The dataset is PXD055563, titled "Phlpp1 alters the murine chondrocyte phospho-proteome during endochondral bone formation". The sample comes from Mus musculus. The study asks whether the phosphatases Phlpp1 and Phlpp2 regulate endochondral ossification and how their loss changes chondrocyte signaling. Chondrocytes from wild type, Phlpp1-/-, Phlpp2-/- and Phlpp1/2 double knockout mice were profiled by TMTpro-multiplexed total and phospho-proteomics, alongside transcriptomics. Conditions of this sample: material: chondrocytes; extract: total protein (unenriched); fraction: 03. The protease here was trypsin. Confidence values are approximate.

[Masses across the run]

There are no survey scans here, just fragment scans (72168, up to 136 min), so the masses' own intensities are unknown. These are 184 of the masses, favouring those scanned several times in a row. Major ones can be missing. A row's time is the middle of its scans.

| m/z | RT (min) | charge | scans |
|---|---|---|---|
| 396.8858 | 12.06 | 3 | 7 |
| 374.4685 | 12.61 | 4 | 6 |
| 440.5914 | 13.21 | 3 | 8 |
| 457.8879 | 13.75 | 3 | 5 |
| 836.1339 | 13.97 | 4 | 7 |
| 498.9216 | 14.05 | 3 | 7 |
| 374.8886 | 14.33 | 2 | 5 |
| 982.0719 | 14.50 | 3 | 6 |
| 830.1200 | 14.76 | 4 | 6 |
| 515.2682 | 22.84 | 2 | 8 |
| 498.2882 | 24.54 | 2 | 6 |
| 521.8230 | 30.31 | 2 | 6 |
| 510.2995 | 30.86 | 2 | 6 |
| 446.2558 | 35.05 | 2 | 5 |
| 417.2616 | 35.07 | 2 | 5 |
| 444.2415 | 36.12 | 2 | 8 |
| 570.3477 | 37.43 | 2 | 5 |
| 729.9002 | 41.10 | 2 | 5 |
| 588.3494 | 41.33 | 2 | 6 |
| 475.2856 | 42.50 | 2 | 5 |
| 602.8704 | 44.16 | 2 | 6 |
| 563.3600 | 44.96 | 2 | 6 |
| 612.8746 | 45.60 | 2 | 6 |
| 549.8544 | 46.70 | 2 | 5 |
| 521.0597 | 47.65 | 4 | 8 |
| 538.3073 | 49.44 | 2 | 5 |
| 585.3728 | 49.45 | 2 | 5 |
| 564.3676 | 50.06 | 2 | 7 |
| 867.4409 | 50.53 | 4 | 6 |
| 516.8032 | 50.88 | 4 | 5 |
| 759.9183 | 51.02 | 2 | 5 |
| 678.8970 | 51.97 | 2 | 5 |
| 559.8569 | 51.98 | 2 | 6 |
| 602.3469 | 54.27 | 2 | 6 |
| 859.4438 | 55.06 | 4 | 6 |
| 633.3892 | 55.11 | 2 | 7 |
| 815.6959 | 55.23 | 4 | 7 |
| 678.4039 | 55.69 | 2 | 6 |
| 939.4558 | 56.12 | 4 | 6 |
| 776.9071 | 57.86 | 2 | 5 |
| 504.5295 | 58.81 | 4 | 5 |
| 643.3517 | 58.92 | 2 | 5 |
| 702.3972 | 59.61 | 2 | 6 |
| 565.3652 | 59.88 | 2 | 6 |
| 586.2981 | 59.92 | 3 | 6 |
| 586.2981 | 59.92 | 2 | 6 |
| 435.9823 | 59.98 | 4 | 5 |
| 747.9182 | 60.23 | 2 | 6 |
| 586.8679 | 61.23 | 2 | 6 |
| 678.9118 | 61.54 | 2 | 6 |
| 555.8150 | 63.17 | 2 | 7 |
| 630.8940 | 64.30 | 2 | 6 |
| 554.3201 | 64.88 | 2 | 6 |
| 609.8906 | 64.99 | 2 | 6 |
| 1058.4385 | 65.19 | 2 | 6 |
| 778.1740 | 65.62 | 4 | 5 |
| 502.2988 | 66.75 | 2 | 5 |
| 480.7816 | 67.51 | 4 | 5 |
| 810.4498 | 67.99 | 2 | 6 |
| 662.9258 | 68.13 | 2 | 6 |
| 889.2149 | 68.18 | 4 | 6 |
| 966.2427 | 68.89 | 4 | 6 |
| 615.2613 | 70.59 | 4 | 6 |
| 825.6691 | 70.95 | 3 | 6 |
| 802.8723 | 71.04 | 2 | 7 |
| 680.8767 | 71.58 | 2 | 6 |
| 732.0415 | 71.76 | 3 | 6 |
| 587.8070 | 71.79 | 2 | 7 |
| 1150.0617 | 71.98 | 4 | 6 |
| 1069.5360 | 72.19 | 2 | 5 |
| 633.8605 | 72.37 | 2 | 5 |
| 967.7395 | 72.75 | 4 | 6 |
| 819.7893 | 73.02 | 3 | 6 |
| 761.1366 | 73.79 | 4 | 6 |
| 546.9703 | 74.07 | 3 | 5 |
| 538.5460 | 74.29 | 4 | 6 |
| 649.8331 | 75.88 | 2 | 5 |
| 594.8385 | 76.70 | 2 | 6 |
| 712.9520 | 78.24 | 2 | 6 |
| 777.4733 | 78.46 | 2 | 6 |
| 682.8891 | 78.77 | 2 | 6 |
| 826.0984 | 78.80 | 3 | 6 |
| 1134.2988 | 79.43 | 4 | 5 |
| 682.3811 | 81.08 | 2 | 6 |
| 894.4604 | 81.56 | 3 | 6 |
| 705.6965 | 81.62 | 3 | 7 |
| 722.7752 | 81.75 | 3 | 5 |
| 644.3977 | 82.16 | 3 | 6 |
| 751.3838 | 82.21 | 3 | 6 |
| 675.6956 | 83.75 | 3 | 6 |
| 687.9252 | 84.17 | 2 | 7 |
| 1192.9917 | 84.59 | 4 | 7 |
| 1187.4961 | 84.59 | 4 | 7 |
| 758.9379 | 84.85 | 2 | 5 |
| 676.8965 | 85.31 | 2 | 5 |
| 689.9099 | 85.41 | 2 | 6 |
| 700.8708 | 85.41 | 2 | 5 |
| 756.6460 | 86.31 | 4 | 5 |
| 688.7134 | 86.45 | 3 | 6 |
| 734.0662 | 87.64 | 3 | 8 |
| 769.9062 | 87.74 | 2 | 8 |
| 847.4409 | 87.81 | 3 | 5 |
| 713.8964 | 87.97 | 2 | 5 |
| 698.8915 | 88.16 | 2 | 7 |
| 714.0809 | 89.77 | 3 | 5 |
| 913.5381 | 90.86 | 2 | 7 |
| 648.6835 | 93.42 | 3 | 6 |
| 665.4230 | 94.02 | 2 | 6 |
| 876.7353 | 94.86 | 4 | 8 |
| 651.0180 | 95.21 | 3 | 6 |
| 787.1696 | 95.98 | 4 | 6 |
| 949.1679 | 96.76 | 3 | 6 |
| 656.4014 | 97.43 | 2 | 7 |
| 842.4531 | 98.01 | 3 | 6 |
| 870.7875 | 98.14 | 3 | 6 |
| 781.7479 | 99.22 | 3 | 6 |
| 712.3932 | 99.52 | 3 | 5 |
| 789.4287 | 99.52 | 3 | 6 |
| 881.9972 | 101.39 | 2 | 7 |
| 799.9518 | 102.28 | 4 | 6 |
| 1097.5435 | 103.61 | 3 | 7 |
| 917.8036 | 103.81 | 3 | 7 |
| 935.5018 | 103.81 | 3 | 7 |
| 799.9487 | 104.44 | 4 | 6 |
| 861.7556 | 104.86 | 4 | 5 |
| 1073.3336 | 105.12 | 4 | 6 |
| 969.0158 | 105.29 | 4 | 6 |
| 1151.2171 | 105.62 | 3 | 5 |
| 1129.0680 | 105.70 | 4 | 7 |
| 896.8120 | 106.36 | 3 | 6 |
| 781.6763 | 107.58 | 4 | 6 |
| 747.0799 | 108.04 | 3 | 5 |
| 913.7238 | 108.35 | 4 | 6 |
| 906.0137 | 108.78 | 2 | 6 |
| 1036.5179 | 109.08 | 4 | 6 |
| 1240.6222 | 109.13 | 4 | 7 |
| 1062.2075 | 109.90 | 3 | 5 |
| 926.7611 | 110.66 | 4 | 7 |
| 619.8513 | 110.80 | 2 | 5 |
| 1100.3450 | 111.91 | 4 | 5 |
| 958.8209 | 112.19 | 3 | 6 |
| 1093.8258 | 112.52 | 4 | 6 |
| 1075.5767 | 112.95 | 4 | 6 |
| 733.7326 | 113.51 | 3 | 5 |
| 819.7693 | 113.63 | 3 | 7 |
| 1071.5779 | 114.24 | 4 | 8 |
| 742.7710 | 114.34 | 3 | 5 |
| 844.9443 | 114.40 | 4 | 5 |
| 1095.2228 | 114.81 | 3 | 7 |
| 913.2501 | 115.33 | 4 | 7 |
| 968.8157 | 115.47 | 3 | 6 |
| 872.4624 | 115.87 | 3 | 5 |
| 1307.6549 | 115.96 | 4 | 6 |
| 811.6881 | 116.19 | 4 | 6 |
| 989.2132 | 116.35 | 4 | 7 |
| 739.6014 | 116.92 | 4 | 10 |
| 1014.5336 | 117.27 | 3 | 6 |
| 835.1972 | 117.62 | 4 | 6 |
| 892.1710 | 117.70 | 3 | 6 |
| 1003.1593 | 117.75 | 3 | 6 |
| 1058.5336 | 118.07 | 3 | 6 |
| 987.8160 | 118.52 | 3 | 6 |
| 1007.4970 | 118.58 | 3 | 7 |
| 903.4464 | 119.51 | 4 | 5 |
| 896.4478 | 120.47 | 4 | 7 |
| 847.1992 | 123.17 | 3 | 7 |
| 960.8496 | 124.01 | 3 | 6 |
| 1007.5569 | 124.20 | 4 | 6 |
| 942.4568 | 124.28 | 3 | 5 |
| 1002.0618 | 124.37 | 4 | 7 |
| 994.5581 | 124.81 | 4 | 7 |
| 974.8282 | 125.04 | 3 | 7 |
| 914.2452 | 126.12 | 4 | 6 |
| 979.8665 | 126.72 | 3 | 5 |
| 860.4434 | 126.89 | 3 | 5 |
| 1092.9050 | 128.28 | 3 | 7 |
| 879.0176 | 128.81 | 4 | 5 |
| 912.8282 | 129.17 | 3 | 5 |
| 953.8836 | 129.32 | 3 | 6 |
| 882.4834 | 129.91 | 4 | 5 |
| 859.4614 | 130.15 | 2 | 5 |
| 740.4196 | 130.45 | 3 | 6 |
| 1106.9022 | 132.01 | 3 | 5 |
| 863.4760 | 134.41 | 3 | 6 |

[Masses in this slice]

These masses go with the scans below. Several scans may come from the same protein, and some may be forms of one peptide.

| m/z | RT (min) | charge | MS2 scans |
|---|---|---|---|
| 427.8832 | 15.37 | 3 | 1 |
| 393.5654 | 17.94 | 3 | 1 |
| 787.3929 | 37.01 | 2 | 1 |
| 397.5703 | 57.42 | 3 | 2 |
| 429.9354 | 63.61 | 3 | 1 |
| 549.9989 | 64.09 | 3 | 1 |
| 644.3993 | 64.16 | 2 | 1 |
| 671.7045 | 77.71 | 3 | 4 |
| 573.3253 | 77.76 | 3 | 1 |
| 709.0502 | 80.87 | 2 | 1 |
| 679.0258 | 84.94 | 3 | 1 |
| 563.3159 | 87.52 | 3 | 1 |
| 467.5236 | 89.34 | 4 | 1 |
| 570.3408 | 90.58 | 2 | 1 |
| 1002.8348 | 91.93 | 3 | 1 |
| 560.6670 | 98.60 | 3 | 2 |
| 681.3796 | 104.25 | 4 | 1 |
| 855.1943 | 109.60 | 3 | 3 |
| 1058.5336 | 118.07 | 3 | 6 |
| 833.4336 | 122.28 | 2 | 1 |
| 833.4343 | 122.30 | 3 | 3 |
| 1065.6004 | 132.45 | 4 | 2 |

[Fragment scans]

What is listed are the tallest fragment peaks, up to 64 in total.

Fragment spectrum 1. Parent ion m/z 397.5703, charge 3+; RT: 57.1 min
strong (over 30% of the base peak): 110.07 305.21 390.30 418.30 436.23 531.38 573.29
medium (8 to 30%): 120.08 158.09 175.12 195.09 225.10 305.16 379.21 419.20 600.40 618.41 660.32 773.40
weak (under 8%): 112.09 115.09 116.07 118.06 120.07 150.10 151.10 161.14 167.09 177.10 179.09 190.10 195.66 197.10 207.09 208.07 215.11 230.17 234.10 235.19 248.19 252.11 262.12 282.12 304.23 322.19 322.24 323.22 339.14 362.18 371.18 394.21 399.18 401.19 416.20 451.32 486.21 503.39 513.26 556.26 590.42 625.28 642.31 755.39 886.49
Assigned peaks: y1+ at 175.12 | y2+ at 322.19 | y3+ at 379.21 | y4+ at 436.23 | y5+ at 573.29 | y6+ at 660.32 | y7+ at 773.40 | b1+ at 418.30 | b2+ at 531.38 | b3+ at 618.41 | y1-NH3+ at 158.09 | y2-NH3+ at 305.16 | y3-NH3+ at 362.18 | y4-NH3+ at 419.20 | y5-NH3+ at 556.26 | y6-H2O+ at 642.31 | y7-H2O+ at 755.39 | b3-H2O+ at 600.40 | a1+ at 390.30 | a2+ at 503.39 | a3+ at 590.42 | HG-CO internal at 167.09 | HG internal at 195.09 | SH-CO internal at 197.10 | SH-H2O internal at 207.09 | SH internal at 225.10 | HGG internal at 252.11 | GGF internal at 262.12 | SHG internal at 282.12 | SHGG internal at 339.14 | HGGF internal at 399.18 | Imm-H at 110.07 | Imm-R-NH3 at 112.09 | Imm-F at 120.08 | tag ion at 305.21
Interpretation: [TMTpro]-ILSHGGFR
Est. probability: 99%
Not ruled out: none

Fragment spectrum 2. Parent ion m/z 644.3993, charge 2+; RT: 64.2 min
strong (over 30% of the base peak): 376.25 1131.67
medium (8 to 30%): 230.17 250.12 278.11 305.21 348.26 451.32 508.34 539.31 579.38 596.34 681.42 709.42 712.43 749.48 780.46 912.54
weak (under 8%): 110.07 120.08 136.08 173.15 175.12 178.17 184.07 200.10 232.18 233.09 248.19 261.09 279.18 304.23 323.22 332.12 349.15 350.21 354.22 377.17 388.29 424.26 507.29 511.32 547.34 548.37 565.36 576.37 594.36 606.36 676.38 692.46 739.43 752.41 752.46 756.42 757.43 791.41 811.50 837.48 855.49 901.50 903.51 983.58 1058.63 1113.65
Assigned peaks: y1+ at 451.32 | y2+ at 508.34 | y3+ at 579.38 | y4+ at 692.46 | y5+ at 749.48 | y6+ at 912.54 | b1+ at 376.25 | b2+ at 539.31 | b3+ at 596.34 | b4+ at 709.42 | b5+ at 780.46 | b6+ at 837.48 | a1+ at 348.26 | a2+ at 511.32 | a4+ at 681.42 | a5+ at 752.46 | Imm-Y at 136.08 | tag ion at 305.21
Interpretation: [TMTpro]-AYGLAGK[TMTpro]
Est. probability: 99%
Not ruled out: none

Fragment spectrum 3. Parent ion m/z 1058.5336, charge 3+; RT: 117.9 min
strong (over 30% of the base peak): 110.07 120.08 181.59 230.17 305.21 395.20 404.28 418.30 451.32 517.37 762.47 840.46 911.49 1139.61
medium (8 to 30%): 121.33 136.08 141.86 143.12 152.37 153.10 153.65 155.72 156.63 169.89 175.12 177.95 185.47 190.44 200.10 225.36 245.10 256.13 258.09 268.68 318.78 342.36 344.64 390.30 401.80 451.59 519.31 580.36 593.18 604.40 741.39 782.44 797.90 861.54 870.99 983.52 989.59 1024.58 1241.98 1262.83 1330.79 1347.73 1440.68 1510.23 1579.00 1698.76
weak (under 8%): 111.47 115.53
Assigned peaks: y1+ at 175.12 | y3+ at 395.20 | y12+ at 1440.68 | b1+ at 404.28 | b2+ at 517.37 | b3+ at 604.40 | b5+ at 762.47 | b6+ at 861.54 | b7+ at 989.59 | Imm-F at 120.08 | Imm-Y at 136.08 | tag ion at 305.21
Interpretation: [TMTpro]-VISTGVQAGIPM[Oxidation]PC[Carbamidomethyl]FTTALSFYDGYR with an M+2 precursor
Est. probability: 65%
Not ruled out: [TMTpro]-VISTGVQAGIP[Oxidation]MPC[Carbamidomethyl]FTTALSFYDGYR with an M+2 precursor - 10%; [TMTpro]-VISTGVQAGIPMP[Oxidation]C[Carbamidomethyl]FTTALSFYDGYR with an M+2 precursor - 10%
These differ only in where the modification sits.

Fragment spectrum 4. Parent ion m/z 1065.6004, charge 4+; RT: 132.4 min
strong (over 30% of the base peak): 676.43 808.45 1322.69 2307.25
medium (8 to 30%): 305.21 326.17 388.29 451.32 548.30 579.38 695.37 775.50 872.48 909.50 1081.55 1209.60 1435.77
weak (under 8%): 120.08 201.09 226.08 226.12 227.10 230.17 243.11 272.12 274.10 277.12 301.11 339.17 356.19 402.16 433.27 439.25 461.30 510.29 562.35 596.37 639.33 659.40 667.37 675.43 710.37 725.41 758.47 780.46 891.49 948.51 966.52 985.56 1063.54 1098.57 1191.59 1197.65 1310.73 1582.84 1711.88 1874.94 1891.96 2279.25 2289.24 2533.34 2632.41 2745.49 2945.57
Assigned peaks: y1+ at 451.32 | y2+ at 579.38 | y3+ at 676.43 | y4+ at 775.50 | b1+ at 433.27 | b2+ at 548.30 | b3+ at 695.37 | b4+ at 808.45 | b5+ at 909.50 | b6+ at 966.52 | b7+ at 1081.55 | b8+ at 1209.60 | b9+ at 1322.69 | b10+ at 1435.77 | b11+ at 1582.84 | b12+ at 1711.88 | b13+ at 1874.94 | b14+ at 2307.25 | b16+ at 2533.34 | b17+ at 2632.41 | b18+ at 2745.49 | b20+ at 2945.57 | y2-NH3+ at 562.35 | y3-NH3+ at 659.40 | y4-NH3+ at 758.47 | b5-H2O+ at 891.49 | b6-H2O+ at 948.51 | b7-H2O+ at 1063.54 | b8-H2O+ at 1191.59 | b14-H2O+ at 2289.24 | a3+ at 667.37 | a4+ at 780.46 | a14+ at 2279.25 | AE internal at 201.09 | PQ internal at 226.12 | PE internal at 227.10 | NQ internal at 243.11 | AEA internal at 272.12 | TGD internal at 274.10 | FE internal at 277.12 | GDQ internal at 301.11 | PEV internal at 326.17 | LNQ internal at 356.19 | TGDQ internal at 402.16 | PEVI internal at 439.25 | PEVIA internal at 510.29 | YK[TMTpro] internal at 596.37 | PEVIAE internal at 639.33 | EYK[TMTpro] internal at 725.41 | FEYK[TMTpro] internal at 872.48 | Imm-F at 120.08 | tag ion at 305.21
Interpretation: [TMTpro]-QDFLTGDQLLFEYK[TMTpro]PEVIAEALNQLVPQK[TMTpro]
Est. probability: 99%
Not ruled out: none

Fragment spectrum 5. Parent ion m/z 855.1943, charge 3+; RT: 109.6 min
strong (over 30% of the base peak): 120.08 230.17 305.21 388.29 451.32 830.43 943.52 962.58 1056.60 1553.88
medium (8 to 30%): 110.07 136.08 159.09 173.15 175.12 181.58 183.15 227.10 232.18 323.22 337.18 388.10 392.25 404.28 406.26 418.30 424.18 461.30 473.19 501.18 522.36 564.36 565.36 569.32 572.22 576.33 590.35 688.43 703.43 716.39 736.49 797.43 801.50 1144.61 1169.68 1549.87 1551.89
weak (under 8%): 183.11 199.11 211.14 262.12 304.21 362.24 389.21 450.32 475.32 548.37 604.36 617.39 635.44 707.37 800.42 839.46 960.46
Assigned peaks: y1+ at 451.32 | y2+ at 522.36 | y3+ at 635.44 | y4+ at 736.49 | y6+ at 962.58 | b1+ at 406.26 | b2+ at 569.32 | b3+ at 716.39 | b4+ at 830.43 | b5+ at 943.52 | b6+ at 1056.60 | b7+ at 1169.68 | b8++ at 801.50 | Imm-F at 120.08 | Imm-Y at 136.08 | tag ion at 305.21
Interpretation: [TMTpro]-TYFNILIK[TMTpro]PETLAK[TMTpro]
Est. probability: 99%
Not ruled out: none

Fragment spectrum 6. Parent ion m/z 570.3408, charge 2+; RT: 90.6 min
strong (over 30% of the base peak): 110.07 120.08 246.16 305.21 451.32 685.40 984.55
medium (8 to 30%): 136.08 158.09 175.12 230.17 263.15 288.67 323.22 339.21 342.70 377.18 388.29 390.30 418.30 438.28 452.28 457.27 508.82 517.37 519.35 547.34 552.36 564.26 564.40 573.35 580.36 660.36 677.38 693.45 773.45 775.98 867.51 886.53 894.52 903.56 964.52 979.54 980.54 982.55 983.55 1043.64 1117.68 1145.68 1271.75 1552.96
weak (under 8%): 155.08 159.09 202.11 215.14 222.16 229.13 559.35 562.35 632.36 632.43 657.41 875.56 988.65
Assigned peaks: y1+ at 175.12 | y2+ at 246.16 | b1+ at 418.30 | b2+ at 519.35 | b3+ at 632.43 | b5+ at 894.52 | y1-NH3+ at 158.09 | y2-NH3+ at 229.13 | a1+ at 390.30 | Imm-F at 120.08 | tag ion at 305.21
Interpretation: [TMTpro]-LTIFDAR
Est. probability: 45%
Not ruled out: none

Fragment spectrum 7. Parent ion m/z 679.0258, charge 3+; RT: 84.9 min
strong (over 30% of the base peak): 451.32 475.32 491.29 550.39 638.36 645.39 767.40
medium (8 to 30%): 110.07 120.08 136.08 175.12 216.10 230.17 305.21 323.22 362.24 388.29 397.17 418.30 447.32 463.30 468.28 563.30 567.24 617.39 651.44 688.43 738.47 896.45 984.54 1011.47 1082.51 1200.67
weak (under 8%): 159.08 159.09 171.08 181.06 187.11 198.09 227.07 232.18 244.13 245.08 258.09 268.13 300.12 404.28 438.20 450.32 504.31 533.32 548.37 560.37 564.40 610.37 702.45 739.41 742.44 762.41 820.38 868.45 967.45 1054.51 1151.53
Assigned peaks: y1+ at 451.32 | y2+ at 550.39 | y3+ at 651.44 | y4+ at 738.47 | b1+ at 491.29 | b2+ at 638.36 | b3+ at 767.40 | b4+ at 896.45 | b5+ at 1011.47 | b6+ at 1082.51 | y6-H2O++ at 468.28 | b7-H2O+ at 1151.53 | a1+ at 463.30 | a2+ at 610.37 | a3+ at 739.41 | a4+ at 868.45 | a6+ at 1054.51 | AS internal at 159.08 | SQ-H2O internal at 198.09 | SQ internal at 216.10 | EN[Deamidated]-H2O internal at 227.07 | EN[Deamidated] internal at 245.08 | Imm-F at 120.08 | Imm-W at 159.09 | tag ion at 305.21
Interpretation: [TMTpro]-WFEEN[Deamidated]ASQSTVK[TMTpro]
Est. probability: 99%
Not ruled out: none

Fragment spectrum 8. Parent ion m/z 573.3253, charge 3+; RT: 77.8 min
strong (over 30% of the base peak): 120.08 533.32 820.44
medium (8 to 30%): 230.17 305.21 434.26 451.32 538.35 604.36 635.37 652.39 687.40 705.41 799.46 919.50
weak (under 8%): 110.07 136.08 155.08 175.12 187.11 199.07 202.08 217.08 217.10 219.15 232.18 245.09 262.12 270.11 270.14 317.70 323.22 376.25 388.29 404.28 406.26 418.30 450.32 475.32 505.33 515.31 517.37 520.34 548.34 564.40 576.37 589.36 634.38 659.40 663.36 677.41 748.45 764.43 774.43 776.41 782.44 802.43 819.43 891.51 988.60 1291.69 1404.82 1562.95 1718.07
Assigned peaks: y1+ at 451.32 | y2+ at 538.35 | y3+ at 652.39 | y4+ at 799.46 | b1+ at 434.26 | b2+ at 533.32 | b3+ at 604.36 | b4+ at 705.41 | b5+ at 820.44 | b6+ at 919.50 | y2-H2O+ at 520.34 | y3-H2O+ at 634.38 | y3-NH3+ at 635.37 | y3-H2O++ at 317.70 | y4-NH3+ at 782.44 | b2-H2O+ at 515.31 | b4-H2O+ at 687.40 | b5-H2O+ at 802.43 | a1+ at 406.26 | a2+ at 505.33 | a3+ at 576.37 | a4+ at 677.41 | a6+ at 891.51 | TD-H2O internal at 199.07 | NS internal at 202.08 | TD internal at 217.08 | FN internal at 262.12 | Imm-F at 120.08 | tag ion at 305.21
Interpretation: [TMTpro]-EVATDVFNSK[TMTpro]
Est. probability: 99%
Not ruled out: none

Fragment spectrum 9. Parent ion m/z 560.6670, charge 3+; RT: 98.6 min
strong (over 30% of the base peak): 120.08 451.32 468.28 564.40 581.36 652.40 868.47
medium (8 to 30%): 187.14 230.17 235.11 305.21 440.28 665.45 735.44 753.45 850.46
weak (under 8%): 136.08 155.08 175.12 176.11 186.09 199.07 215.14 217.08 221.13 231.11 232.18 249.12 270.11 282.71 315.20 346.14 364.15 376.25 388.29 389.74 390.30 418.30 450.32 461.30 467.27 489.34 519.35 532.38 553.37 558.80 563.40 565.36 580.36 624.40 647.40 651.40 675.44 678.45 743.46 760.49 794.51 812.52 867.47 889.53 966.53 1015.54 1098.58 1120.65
Assigned peaks: y1+ at 451.32 | y2+ at 564.40 | y2++ at 282.71 | y3+ at 665.45 | y4+ at 812.52 | b1+ at 468.28 | b2+ at 581.36 | b3+ at 652.40 | b4+ at 753.45 | b5+ at 868.47 | b6+ at 1015.54 | y4-H2O+ at 794.51 | b4-H2O+ at 735.44 | b5-H2O+ at 850.46 | b7-H2O+ at 1098.58 | a1+ at 440.28 | a2+ at 553.37 | a3+ at 624.40 | TL-CO internal at 187.14 | TD-H2O internal at 199.07 | TL internal at 215.14 | TD internal at 217.08 | FT-CO internal at 221.13 | FT-H2O internal at 231.11 | FT internal at 249.12 | TDF-H2O internal at 346.14 | TDF internal at 364.15 | Imm-F at 120.08 | Imm-Y at 136.08 | tag ion at 305.21
Interpretation: [TMTpro]-YIATDFTLK[TMTpro]
Est. probability: 99%
Not ruled out: none

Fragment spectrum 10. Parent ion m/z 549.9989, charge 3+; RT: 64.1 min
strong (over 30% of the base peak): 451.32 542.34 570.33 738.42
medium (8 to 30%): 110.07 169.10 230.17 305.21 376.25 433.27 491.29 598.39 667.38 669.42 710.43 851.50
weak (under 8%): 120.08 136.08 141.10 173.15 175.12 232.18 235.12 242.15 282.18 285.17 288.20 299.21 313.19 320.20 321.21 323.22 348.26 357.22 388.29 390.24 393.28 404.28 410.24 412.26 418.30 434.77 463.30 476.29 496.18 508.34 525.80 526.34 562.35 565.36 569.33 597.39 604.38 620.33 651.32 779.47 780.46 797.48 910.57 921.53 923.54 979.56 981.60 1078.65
Assigned peaks: y1+ at 451.32 | y2+ at 598.39 | y3+ at 669.42 | y4+ at 797.48 | y5+ at 910.57 | y6+ at 981.60 | y7+ at 1078.65 | b1+ at 376.25 | b2+ at 433.27 | b3+ at 570.33 | b4+ at 667.38 | b5+ at 738.42 | b6+ at 851.50 | b7+ at 979.56 | b8++ at 525.80 | y4-H2O+ at 779.47 | y4-NH3+ at 780.46 | a1+ at 348.26 | a3+ at 542.34 | a5+ at 710.43 | PA-CO internal at 141.10 | PA internal at 169.10 | HP internal at 235.12 | LQ internal at 242.15 | PAL internal at 282.18 | ALQ internal at 313.19 | PALQ internal at 410.24 | Imm-H at 110.07 | Imm-F at 120.08 | tag ion at 305.21
Interpretation: [TMTpro]-AGHPALQAFK[TMTpro]
Est. probability: 99%
Not ruled out: none

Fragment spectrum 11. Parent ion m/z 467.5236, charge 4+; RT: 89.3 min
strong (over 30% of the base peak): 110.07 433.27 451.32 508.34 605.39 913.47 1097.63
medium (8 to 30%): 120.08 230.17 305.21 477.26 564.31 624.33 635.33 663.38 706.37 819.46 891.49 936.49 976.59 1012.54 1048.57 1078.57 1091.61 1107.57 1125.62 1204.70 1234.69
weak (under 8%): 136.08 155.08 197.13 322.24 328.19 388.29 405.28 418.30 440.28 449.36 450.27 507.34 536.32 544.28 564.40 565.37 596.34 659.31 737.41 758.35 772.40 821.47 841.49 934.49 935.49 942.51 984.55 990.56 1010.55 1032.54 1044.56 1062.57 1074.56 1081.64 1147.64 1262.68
Assigned peaks: y1+ at 451.32 | y2+ at 508.34 | y3+ at 605.39 | y7+ at 1091.61 | y8+ at 1204.70 | b1+ at 433.27 | b2+ at 564.31 | b3+ at 663.38 | b5+ at 913.47 | b6+ at 1012.54 | b7+ at 1125.62 | b8+ at 1262.68 | a1+ at 405.28 | a2+ at 536.32 | a6+ at 984.55 | a7+ at 1097.63 | a8+ at 1234.69 | PG internal at 155.08 | Imm-H at 110.07 | tag ion at 305.21
Interpretation: [TMTpro]-QMVIDVLHPGK[TMTpro] with a sodium ion in place of a proton (+21.982 Da) (unlocalised)
Est. probability: 90%
Not ruled out: none

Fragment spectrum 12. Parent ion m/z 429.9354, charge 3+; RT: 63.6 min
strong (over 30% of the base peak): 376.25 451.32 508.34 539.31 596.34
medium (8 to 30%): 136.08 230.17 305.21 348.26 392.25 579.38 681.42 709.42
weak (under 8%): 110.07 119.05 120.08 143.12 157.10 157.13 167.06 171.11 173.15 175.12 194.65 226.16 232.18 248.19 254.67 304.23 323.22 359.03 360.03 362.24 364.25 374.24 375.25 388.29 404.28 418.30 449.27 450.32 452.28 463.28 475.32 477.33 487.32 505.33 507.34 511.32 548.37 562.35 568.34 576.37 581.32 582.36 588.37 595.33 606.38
The same neutral mass as scan 2, at another charge. The peaks in common include scan 2's b1+, b2+, b3+, b4+, y1+, y2+ and y3+.
Assigned peaks: y1+ at 451.32 | y1++ at 226.16 | y2+ at 508.34 | y2++ at 254.67 | y3+ at 579.38 | y5++ at 375.25 | b1+ at 376.25 | b2+ at 539.31 | b3+ at 596.34 | b4+ at 709.42 | y3-NH3+ at 562.35 | a1+ at 348.26 | a2+ at 511.32 | a3+ at 568.34 | a4+ at 681.42 | GL-CO internal at 143.12 | GL internal at 171.11 | Imm-Y at 136.08 | tag ion at 305.21
Interpretation: [TMTpro]-AYGLAGK[TMTpro]
Est. probability: 98%
Not ruled out: none

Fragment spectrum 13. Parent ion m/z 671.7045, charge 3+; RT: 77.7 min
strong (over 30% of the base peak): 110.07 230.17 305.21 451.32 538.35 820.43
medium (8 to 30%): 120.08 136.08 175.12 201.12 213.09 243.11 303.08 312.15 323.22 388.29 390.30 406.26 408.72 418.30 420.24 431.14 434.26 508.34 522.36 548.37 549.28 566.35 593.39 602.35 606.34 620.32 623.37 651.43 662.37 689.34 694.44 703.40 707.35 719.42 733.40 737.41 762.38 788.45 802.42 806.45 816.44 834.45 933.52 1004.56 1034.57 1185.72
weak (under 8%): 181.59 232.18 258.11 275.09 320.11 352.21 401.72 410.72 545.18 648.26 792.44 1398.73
Assigned peaks: y1+ at 451.32 | y2+ at 522.36 | y3+ at 593.39 | y4+ at 694.44 | b3+ at 620.32 | b4+ at 707.35 | b5+ at 820.43 | b6+ at 933.52 | b7+ at 1004.56 | y5-NH3+ at 806.45 | b4-H2O+ at 689.34 | b5-H2O+ at 802.42 | a5+ at 792.44 | AAD internal at 258.11 | tag ion at 305.21
Interpretation: [TMTpro]-AEDSLLAADETAAK[TMTpro]
Est. probability: 98%
Not ruled out: none

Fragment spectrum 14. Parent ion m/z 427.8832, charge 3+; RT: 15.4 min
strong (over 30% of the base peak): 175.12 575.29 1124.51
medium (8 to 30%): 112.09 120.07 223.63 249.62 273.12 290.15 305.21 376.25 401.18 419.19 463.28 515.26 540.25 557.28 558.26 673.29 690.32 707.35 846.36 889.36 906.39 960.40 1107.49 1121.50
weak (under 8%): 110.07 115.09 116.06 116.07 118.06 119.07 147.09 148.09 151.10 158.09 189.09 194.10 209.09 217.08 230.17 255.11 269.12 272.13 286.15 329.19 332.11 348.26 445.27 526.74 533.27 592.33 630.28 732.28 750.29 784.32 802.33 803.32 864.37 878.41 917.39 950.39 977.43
Assigned peaks: y1+ at 175.12 | y2+ at 290.15 | y3++ at 223.63 | y4+ at 575.29 | y5+ at 690.32 | y7+ at 906.39 | b1+ at 376.25 | b2+ at 463.28 | b3+ at 592.33 | b4+ at 707.35 | y1-NH3+ at 158.09 | y2-H2O+ at 272.13 | y2-NH3+ at 273.12 | y4-H2O+ at 557.28 | y4-NH3+ at 558.26 | y5-NH3+ at 673.29 | y6-NH3+ at 802.33 | y6-H2O++ at 401.18 | y7-NH3+ at 889.36 | b2-H2O+ at 445.27 | a1+ at 348.26 | SE-CO internal at 189.09 | SE internal at 217.08 | ER internal at 286.15 | SED internal at 332.11 | Imm-R-NH3 at 112.09 | tag ion at 305.21
Interpretation: [TMTpro]-ASEDERDR
Est. probability: 99%
Not ruled out: none

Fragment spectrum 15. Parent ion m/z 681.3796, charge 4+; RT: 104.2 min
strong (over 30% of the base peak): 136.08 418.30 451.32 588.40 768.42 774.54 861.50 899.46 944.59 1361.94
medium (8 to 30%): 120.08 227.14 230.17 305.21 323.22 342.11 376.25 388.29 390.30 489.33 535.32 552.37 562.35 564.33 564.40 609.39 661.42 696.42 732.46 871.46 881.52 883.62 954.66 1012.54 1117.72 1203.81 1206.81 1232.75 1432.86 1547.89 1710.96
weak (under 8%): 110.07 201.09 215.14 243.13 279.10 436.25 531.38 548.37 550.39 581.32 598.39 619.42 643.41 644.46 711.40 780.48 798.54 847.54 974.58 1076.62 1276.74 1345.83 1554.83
Assigned peaks: y1+ at 451.32 | y2+ at 883.62 | y3+ at 954.66 | y4+ at 1117.72 | y5+ at 1232.75 | y6+ at 1345.83 | y7+ at 1432.86 | y8+ at 1547.89 | y9+ at 1710.96 | b3+ at 564.33 | b4+ at 711.40 | b5+ at 768.42 | b6+ at 899.46 | b7+ at 1012.54 | a6+ at 871.46 | Imm-F at 120.08 | Imm-Y at 136.08 | tag ion at 305.21
Interpretation: [TMTpro]-TTGFGMIYDSLDYAK[TMTpro]K[TMTpro]
Est. probability: 99%
Not ruled out: none

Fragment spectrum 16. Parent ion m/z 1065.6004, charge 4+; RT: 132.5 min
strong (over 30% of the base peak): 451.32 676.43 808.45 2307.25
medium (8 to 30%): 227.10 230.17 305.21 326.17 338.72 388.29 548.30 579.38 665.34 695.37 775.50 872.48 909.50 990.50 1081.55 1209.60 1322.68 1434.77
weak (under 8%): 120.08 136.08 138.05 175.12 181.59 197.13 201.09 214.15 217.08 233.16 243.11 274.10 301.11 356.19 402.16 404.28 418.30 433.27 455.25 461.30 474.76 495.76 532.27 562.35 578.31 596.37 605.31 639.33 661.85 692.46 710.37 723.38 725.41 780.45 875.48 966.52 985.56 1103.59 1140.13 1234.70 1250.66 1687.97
Same precursor as scan 4 and at about the same time. Recurring here: that scan's b7+, b8+, b9+, b14+, y1+, y2+, y3+ and y4+.
Assigned peaks: y1+ at 451.32 | y2+ at 579.38 | y3+ at 676.43 | y3++ at 338.72 | y4+ at 775.50 | b1+ at 433.27 | b2+ at 548.30 | b3+ at 695.37 | b4+ at 808.45 | b5+ at 909.50 | b6+ at 966.52 | b7+ at 1081.55 | b8+ at 1209.60 | b9+ at 1322.68 | b14+ at 2307.25 | y2-NH3+ at 562.35 | a4+ at 780.45 | VP internal at 197.13 | AE internal at 201.09 | PE internal at 227.10 | NQ internal at 243.11 | TGD internal at 274.10 | GDQ internal at 301.11 | PEV internal at 326.17 | LNQ internal at 356.19 | TGDQ internal at 402.16 | YK[TMTpro] internal at 596.37 | PEVIAE internal at 639.33 | EYK[TMTpro] internal at 725.41 | FEYK[TMTpro] internal at 872.48 | Imm-F at 120.08 | Imm-Y at 136.08 | tag ion at 305.21
Interpretation: [TMTpro]-QDFLTGDQLLFEYK[TMTpro]PEVIAEALNQLVPQK[TMTpro]
Est. probability: 99%
Not ruled out: none

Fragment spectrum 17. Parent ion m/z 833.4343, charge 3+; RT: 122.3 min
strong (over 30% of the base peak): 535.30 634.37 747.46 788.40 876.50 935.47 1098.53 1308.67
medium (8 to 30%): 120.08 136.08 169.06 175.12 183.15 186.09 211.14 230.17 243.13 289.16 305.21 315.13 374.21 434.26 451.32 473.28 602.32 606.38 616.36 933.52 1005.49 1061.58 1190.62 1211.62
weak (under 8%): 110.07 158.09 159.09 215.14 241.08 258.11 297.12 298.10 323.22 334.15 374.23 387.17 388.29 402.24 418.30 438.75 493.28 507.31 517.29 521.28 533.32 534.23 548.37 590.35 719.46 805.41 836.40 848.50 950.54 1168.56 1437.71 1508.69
Assigned peaks: y1+ at 175.12 | y3+ at 289.16 | y4+ at 402.24 | y5+ at 473.28 | y6+ at 602.32 | y7+ at 788.40 | y8+ at 935.47 | y9+ at 1098.53 | y10+ at 1211.62 | y11+ at 1308.67 | y12+ at 1437.71 | b1+ at 434.26 | b2+ at 535.30 | b3+ at 634.37 | b4+ at 747.46 | b5+ at 876.50 | b6+ at 933.52 | b7+ at 1061.58 | b8+ at 1190.62 | y1-NH3+ at 158.09 | b2-H2O+ at 517.29 | b3-H2O+ at 616.36 | a2+ at 507.31 | a3+ at 606.38 | a4+ at 719.46 | a5+ at 848.50 | PL-CO internal at 183.15 | GQ internal at 186.09 | PL internal at 211.14 | LE-CO internal at 215.14 | LE internal at 243.13 | QE internal at 258.11 | EGQ-H2O internal at 297.12 | EGQ internal at 315.13 | FW internal at 334.15 | PLY internal at 374.21 | WEA internal at 387.17 | PLYF internal at 521.28 | FWEA internal at 534.23 | PLYFWE internal at 836.40 | Imm-F at 120.08 | Imm-Y at 136.08 | Imm-W at 159.09 | tag ion at 305.21
Interpretation: [TMTpro]-ETVLEGQEPLYFWEALGGR
Est. probability: 99%
Not ruled out: none

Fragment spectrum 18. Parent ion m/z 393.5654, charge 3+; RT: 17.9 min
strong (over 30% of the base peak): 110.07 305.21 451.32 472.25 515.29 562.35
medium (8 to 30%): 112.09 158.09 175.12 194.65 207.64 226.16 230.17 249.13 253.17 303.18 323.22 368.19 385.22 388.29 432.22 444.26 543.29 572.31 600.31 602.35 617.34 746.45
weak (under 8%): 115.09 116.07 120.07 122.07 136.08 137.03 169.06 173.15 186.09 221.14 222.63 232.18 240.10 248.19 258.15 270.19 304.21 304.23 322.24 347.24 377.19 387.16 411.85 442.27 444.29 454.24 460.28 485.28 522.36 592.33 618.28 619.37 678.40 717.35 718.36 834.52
Assigned peaks: y1+ at 451.32 | y1++ at 226.16 | b2+ at 270.19 | b3+ at 385.22 | b4+ at 472.25 | b5+ at 543.29 | b6+ at 600.31 | y2-NH3+ at 562.35 | y3-NH3+ at 619.37 | b2-NH3+ at 253.17 | b3-NH3+ at 368.19 | b4-H2O+ at 454.24 | a4+ at 444.26 | a5+ at 515.29 | a6+ at 572.31 | Imm-R-NH3 at 112.09 | tag ion at 305.21
Interpretation: IRDSAGQK[TMTpro]
Est. probability: 99%
Not ruled out: none

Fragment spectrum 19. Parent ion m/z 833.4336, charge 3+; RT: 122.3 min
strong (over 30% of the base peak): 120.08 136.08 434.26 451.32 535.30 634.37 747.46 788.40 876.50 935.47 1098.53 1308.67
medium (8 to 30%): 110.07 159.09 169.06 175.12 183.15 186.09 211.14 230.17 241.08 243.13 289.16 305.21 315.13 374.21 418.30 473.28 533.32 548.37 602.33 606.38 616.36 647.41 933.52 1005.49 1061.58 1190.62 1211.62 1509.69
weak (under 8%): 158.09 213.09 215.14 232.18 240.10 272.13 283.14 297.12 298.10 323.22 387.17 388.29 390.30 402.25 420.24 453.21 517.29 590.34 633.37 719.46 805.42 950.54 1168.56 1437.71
Same precursor as scan 17 and at about the same time. Recurring here: scan 17's y5+, y6+, y7+, y8+, y9+, y10+, y11+ and y12+.
Assigned peaks: y1+ at 175.12 | y3+ at 289.16 | y4+ at 402.25 | y5+ at 473.28 | y6+ at 602.33 | y7+ at 788.40 | y8+ at 935.47 | y9+ at 1098.53 | y10+ at 1211.62 | y11+ at 1308.67 | y12+ at 1437.71 | b1+ at 434.26 | b2+ at 535.30 | b3+ at 634.37 | b4+ at 747.46 | b5+ at 876.50 | b6+ at 933.52 | b7+ at 1061.58 | b8+ at 1190.62 | y1-NH3+ at 158.09 | y3-NH3+ at 272.13 | b2-H2O+ at 517.29 | b3-H2O+ at 616.36 | a3+ at 606.38 | a4+ at 719.46 | PL-CO internal at 183.15 | GQ internal at 186.09 | PL internal at 211.14 | LE-CO internal at 215.14 | LE internal at 243.13 | EGQ-H2O internal at 297.12 | EGQ internal at 315.13 | PLY internal at 374.21 | WEA internal at 387.17 | Imm-F at 120.08 | Imm-Y at 136.08 | Imm-W at 159.09 | tag ion at 305.21
Interpretation: [TMTpro]-ETVLEGQEPLYFWEALGGR
Est. probability: 99%
Not ruled out: none

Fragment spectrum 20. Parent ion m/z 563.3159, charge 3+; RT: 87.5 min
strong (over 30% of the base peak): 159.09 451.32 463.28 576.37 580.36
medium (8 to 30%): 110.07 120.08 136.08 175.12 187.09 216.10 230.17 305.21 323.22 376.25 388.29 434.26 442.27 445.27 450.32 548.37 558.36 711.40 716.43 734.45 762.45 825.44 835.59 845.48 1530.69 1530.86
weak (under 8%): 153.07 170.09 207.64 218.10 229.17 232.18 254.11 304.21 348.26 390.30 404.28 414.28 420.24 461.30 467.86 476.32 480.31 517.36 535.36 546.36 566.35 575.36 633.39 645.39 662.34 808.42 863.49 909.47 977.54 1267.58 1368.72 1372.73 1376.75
Assigned peaks: y1+ at 451.32 | y2+ at 580.36 | y3+ at 711.40 | y4+ at 825.44 | b1+ at 376.25 | b2+ at 463.28 | b3+ at 576.37 | b4+ at 762.45 | b5+ at 863.49 | b6+ at 977.54 | y4-NH3+ at 808.42 | y5-NH3+ at 909.47 | b2-H2O+ at 445.27 | b3-H2O+ at 558.36 | b5-H2O+ at 845.48 | a1+ at 348.26 | a3+ at 548.37 | a4+ at 734.45 | TN internal at 216.10 | Imm-W at 159.09 | tag ion at 305.21
Interpretation: [TMTpro]-ASLWTNMEK[TMTpro]
Est. probability: 99%
Not ruled out: none

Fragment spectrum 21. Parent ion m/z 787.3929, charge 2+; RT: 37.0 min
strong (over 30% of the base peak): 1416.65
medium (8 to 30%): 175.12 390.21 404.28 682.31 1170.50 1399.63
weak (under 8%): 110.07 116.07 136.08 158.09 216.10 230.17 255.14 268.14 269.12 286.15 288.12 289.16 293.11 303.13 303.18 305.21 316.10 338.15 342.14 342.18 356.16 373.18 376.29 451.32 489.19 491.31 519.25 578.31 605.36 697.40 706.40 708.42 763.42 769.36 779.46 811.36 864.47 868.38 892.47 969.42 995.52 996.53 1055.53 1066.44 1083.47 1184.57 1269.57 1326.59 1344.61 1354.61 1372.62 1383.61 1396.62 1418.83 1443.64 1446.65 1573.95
Assigned peaks: y1+ at 175.12 | y2+ at 303.18 | y3+ at 390.21 | y4+ at 519.25 | y5+ at 682.31 | y6+ at 811.36 | y7+ at 868.38 | y8+ at 969.42 | y9+ at 1083.47 | y10+ at 1170.50 | b1+ at 404.28 | b2+ at 491.31 | b3+ at 605.36 | b4+ at 706.40 | b5+ at 763.42 | b6+ at 892.47 | b7+ at 1055.53 | b8+ at 1184.57 | y1-NH3+ at 158.09 | y2-NH3+ at 286.15 | y3-NH3+ at 373.18 | y9-NH3+ at 1066.44 | a1+ at 376.29 | a6+ at 864.47 | TGE internal at 288.12 | SNT internal at 303.13 | Imm-Y at 136.08 | tag ion at 305.21
Interpretation: [TMTpro]-VSNTGEYESQR
Est. probability: 99%
Not ruled out: none

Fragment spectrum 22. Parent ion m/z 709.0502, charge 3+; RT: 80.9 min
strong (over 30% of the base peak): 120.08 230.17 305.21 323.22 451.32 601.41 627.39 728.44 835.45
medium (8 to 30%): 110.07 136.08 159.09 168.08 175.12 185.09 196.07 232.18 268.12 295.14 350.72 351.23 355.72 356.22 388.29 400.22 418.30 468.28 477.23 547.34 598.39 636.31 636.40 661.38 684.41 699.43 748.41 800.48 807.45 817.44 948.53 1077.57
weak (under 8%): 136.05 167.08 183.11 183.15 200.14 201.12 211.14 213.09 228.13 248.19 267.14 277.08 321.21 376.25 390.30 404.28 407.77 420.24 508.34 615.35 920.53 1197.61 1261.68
Assigned peaks: y1+ at 451.32 | y2+ at 598.39 | y3+ at 699.43 | y4+ at 800.48 | b1+ at 418.30 | b2+ at 547.34 | b3+ at 661.38 | b4+ at 748.41 | b5+ at 835.45 | b6+ at 948.53 | b7+ at 1077.57 | b5-H2O+ at 817.44 | a1+ at 390.30 | a5+ at 807.45 | Imm-F at 120.08 | tag ion at 305.21
Interpretation: [TMTpro]-LENSSLEM[Oxidation]TTTFK[TMTpro]
Est. probability: 99%
Not ruled out: none

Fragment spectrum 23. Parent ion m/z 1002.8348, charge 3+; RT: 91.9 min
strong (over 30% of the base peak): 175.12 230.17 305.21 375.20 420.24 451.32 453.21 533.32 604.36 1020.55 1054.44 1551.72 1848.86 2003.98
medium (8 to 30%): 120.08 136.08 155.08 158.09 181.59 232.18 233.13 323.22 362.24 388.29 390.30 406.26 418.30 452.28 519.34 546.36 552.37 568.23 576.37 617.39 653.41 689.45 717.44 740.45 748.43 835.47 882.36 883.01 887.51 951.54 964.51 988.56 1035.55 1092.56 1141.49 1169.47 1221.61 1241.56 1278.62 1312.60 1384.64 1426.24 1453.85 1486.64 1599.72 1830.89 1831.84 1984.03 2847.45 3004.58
Assigned peaks: y1+ at 451.32 | y2+ at 552.37 | y3+ at 653.41 | y4+ at 740.45 | y5+ at 887.51 | y6+ at 988.56 | b1+ at 418.30 | b2+ at 546.36 | b3+ at 617.39 | b4+ at 748.43 | b5+ at 835.47 | b6+ at 964.51 | b7+ at 1035.55 | b8+ at 1092.56 | b9+ at 1221.61 | b10+ at 1278.62 | a1+ at 390.30 | Imm-F at 120.08 | Imm-Y at 136.08 | tag ion at 305.21
Interpretation: [TMTpro]-IQAMSEAGEGPYSETYTFSTTK[TMTpro]
Est. probability: 99%
Not ruled out: none
Likely also present: [TMTpro]-DIAITSDK[TMTpro]PAAAVGMAGSFTDAER (3+), giving y1+ at 175.12 | y3+ at 375.20 | b2+ at 533.32 | b3+ at 604.36 | b4+ at 717.44 | b7+ at 1020.55 | y11+ at 1141.49

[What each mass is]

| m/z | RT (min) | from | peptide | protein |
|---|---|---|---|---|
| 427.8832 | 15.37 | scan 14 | [TMTpro]-ASEDERDR | Tpm1 |
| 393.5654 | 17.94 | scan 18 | IRDSAGQK[TMTpro] | Pgd |
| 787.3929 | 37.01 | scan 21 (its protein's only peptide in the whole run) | [TMTpro]-VSNTGEYESQR | Pnkd (rests on one peptide) |
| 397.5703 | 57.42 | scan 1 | [TMTpro]-ILSHGGFR | Ilf2 |
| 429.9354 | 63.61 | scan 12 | [TMTpro]-AYGLAGK[TMTpro] | Slc38a2 |
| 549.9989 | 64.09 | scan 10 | [TMTpro]-AGHPALQAFK[TMTpro] | Vill |
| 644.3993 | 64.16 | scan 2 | [TMTpro]-AYGLAGK[TMTpro] | Slc38a2 |
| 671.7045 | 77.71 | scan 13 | [TMTpro]-AEDSLLAADETAAK[TMTpro] | Tpm1 |
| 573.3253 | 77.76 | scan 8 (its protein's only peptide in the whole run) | [TMTpro]-EVATDVFNSK[TMTpro] | Tnfaip8 (rests on one peptide) |
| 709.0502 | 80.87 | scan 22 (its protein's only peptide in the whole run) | [TMTpro]-LENSSLEM[Oxidation]TTTFK[TMTpro] | Thyn1 (rests on one peptide) |
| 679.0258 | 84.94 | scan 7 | [TMTpro]-WFEEN[Deamidated]ASQSTVK[TMTpro] | Ilf2 |
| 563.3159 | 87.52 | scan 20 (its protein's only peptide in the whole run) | [TMTpro]-ASLWTNMEK[TMTpro] | Cog5 (rests on one peptide) |
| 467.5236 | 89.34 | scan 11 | [TMTpro]-QMVIDVLHPGK[TMTpro], carrying a sodium ion in place of a proton (+21.982 Da) at an undetermined site | Rps24 |
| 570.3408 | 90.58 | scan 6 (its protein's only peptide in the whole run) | [TMTpro]-LTIFDAR (only a guess) | Mtmr1, if the peptide is right (rests on one peptide) |
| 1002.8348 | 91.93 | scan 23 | [TMTpro]-IQAMSEAGEGPYSETYTFSTTK[TMTpro] | Fndc3b |
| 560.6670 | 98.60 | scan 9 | [TMTpro]-YIATDFTLK[TMTpro] | Nrdc |
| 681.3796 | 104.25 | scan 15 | [TMTpro]-TTGFGMIYDSLDYAK[TMTpro]K[TMTpro] | Rps24 |
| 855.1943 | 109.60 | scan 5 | [TMTpro]-TYFNILIK[TMTpro]PETLAK[TMTpro] | Nrdc |
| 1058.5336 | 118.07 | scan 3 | [TMTpro]-VISTGVQAGIPM[Oxidation]PC[Carbamidomethyl]FTTALSFYDGYR with an M+2 precursor (site uncertain) | Pgd |
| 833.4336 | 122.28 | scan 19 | [TMTpro]-ETVLEGQEPLYFWEALGGR | Vill |
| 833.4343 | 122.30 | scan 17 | [TMTpro]-ETVLEGQEPLYFWEALGGR | Vill |
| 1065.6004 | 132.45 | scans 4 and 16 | [TMTpro]-QDFLTGDQLLFEYK[TMTpro]PEVIAEALNQLVPQK[TMTpro] | Nrdc |

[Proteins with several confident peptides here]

- Scans 1 and 7: 2 peptides of Interleukin enhancer-binding factor 2 (Ilf2, Q9CXY6). These scans cover residues 210-221 and 320-327 of its 390 residues.
- Scans 3 and 18: 2 peptides of 6-phosphogluconate dehydrogenase, decarboxylating (Pgd, Q9DCD0). These scans cover residues 254-261 and 409-434 of its 483 residues.
- Scans 4, 5, 9 and 16: 3 peptides of Nardilysin (Nrdc, Q8BHG1). These scans cover residues 589-617, 673-681 and 812-825 of its 1161 residues.
- Scans 10, 17 and 19: 2 peptides of Villin-like protein (Vill, Q91YD6). These scans cover residues 576-594 and 752-761 of its 859 residues.
- Scans 11 and 15: 2 peptides of Small ribosomal subunit protein eS24 (Rps24, P62849). These scans cover residues 22-32 and 69-84 of its 133 residues.
- Scans 13 and 14: 2 peptides of Tropomyosin 1, alpha (Tpm1, F8WID5). These scans cover residues 52-59 and 67-80 of its 326 residues.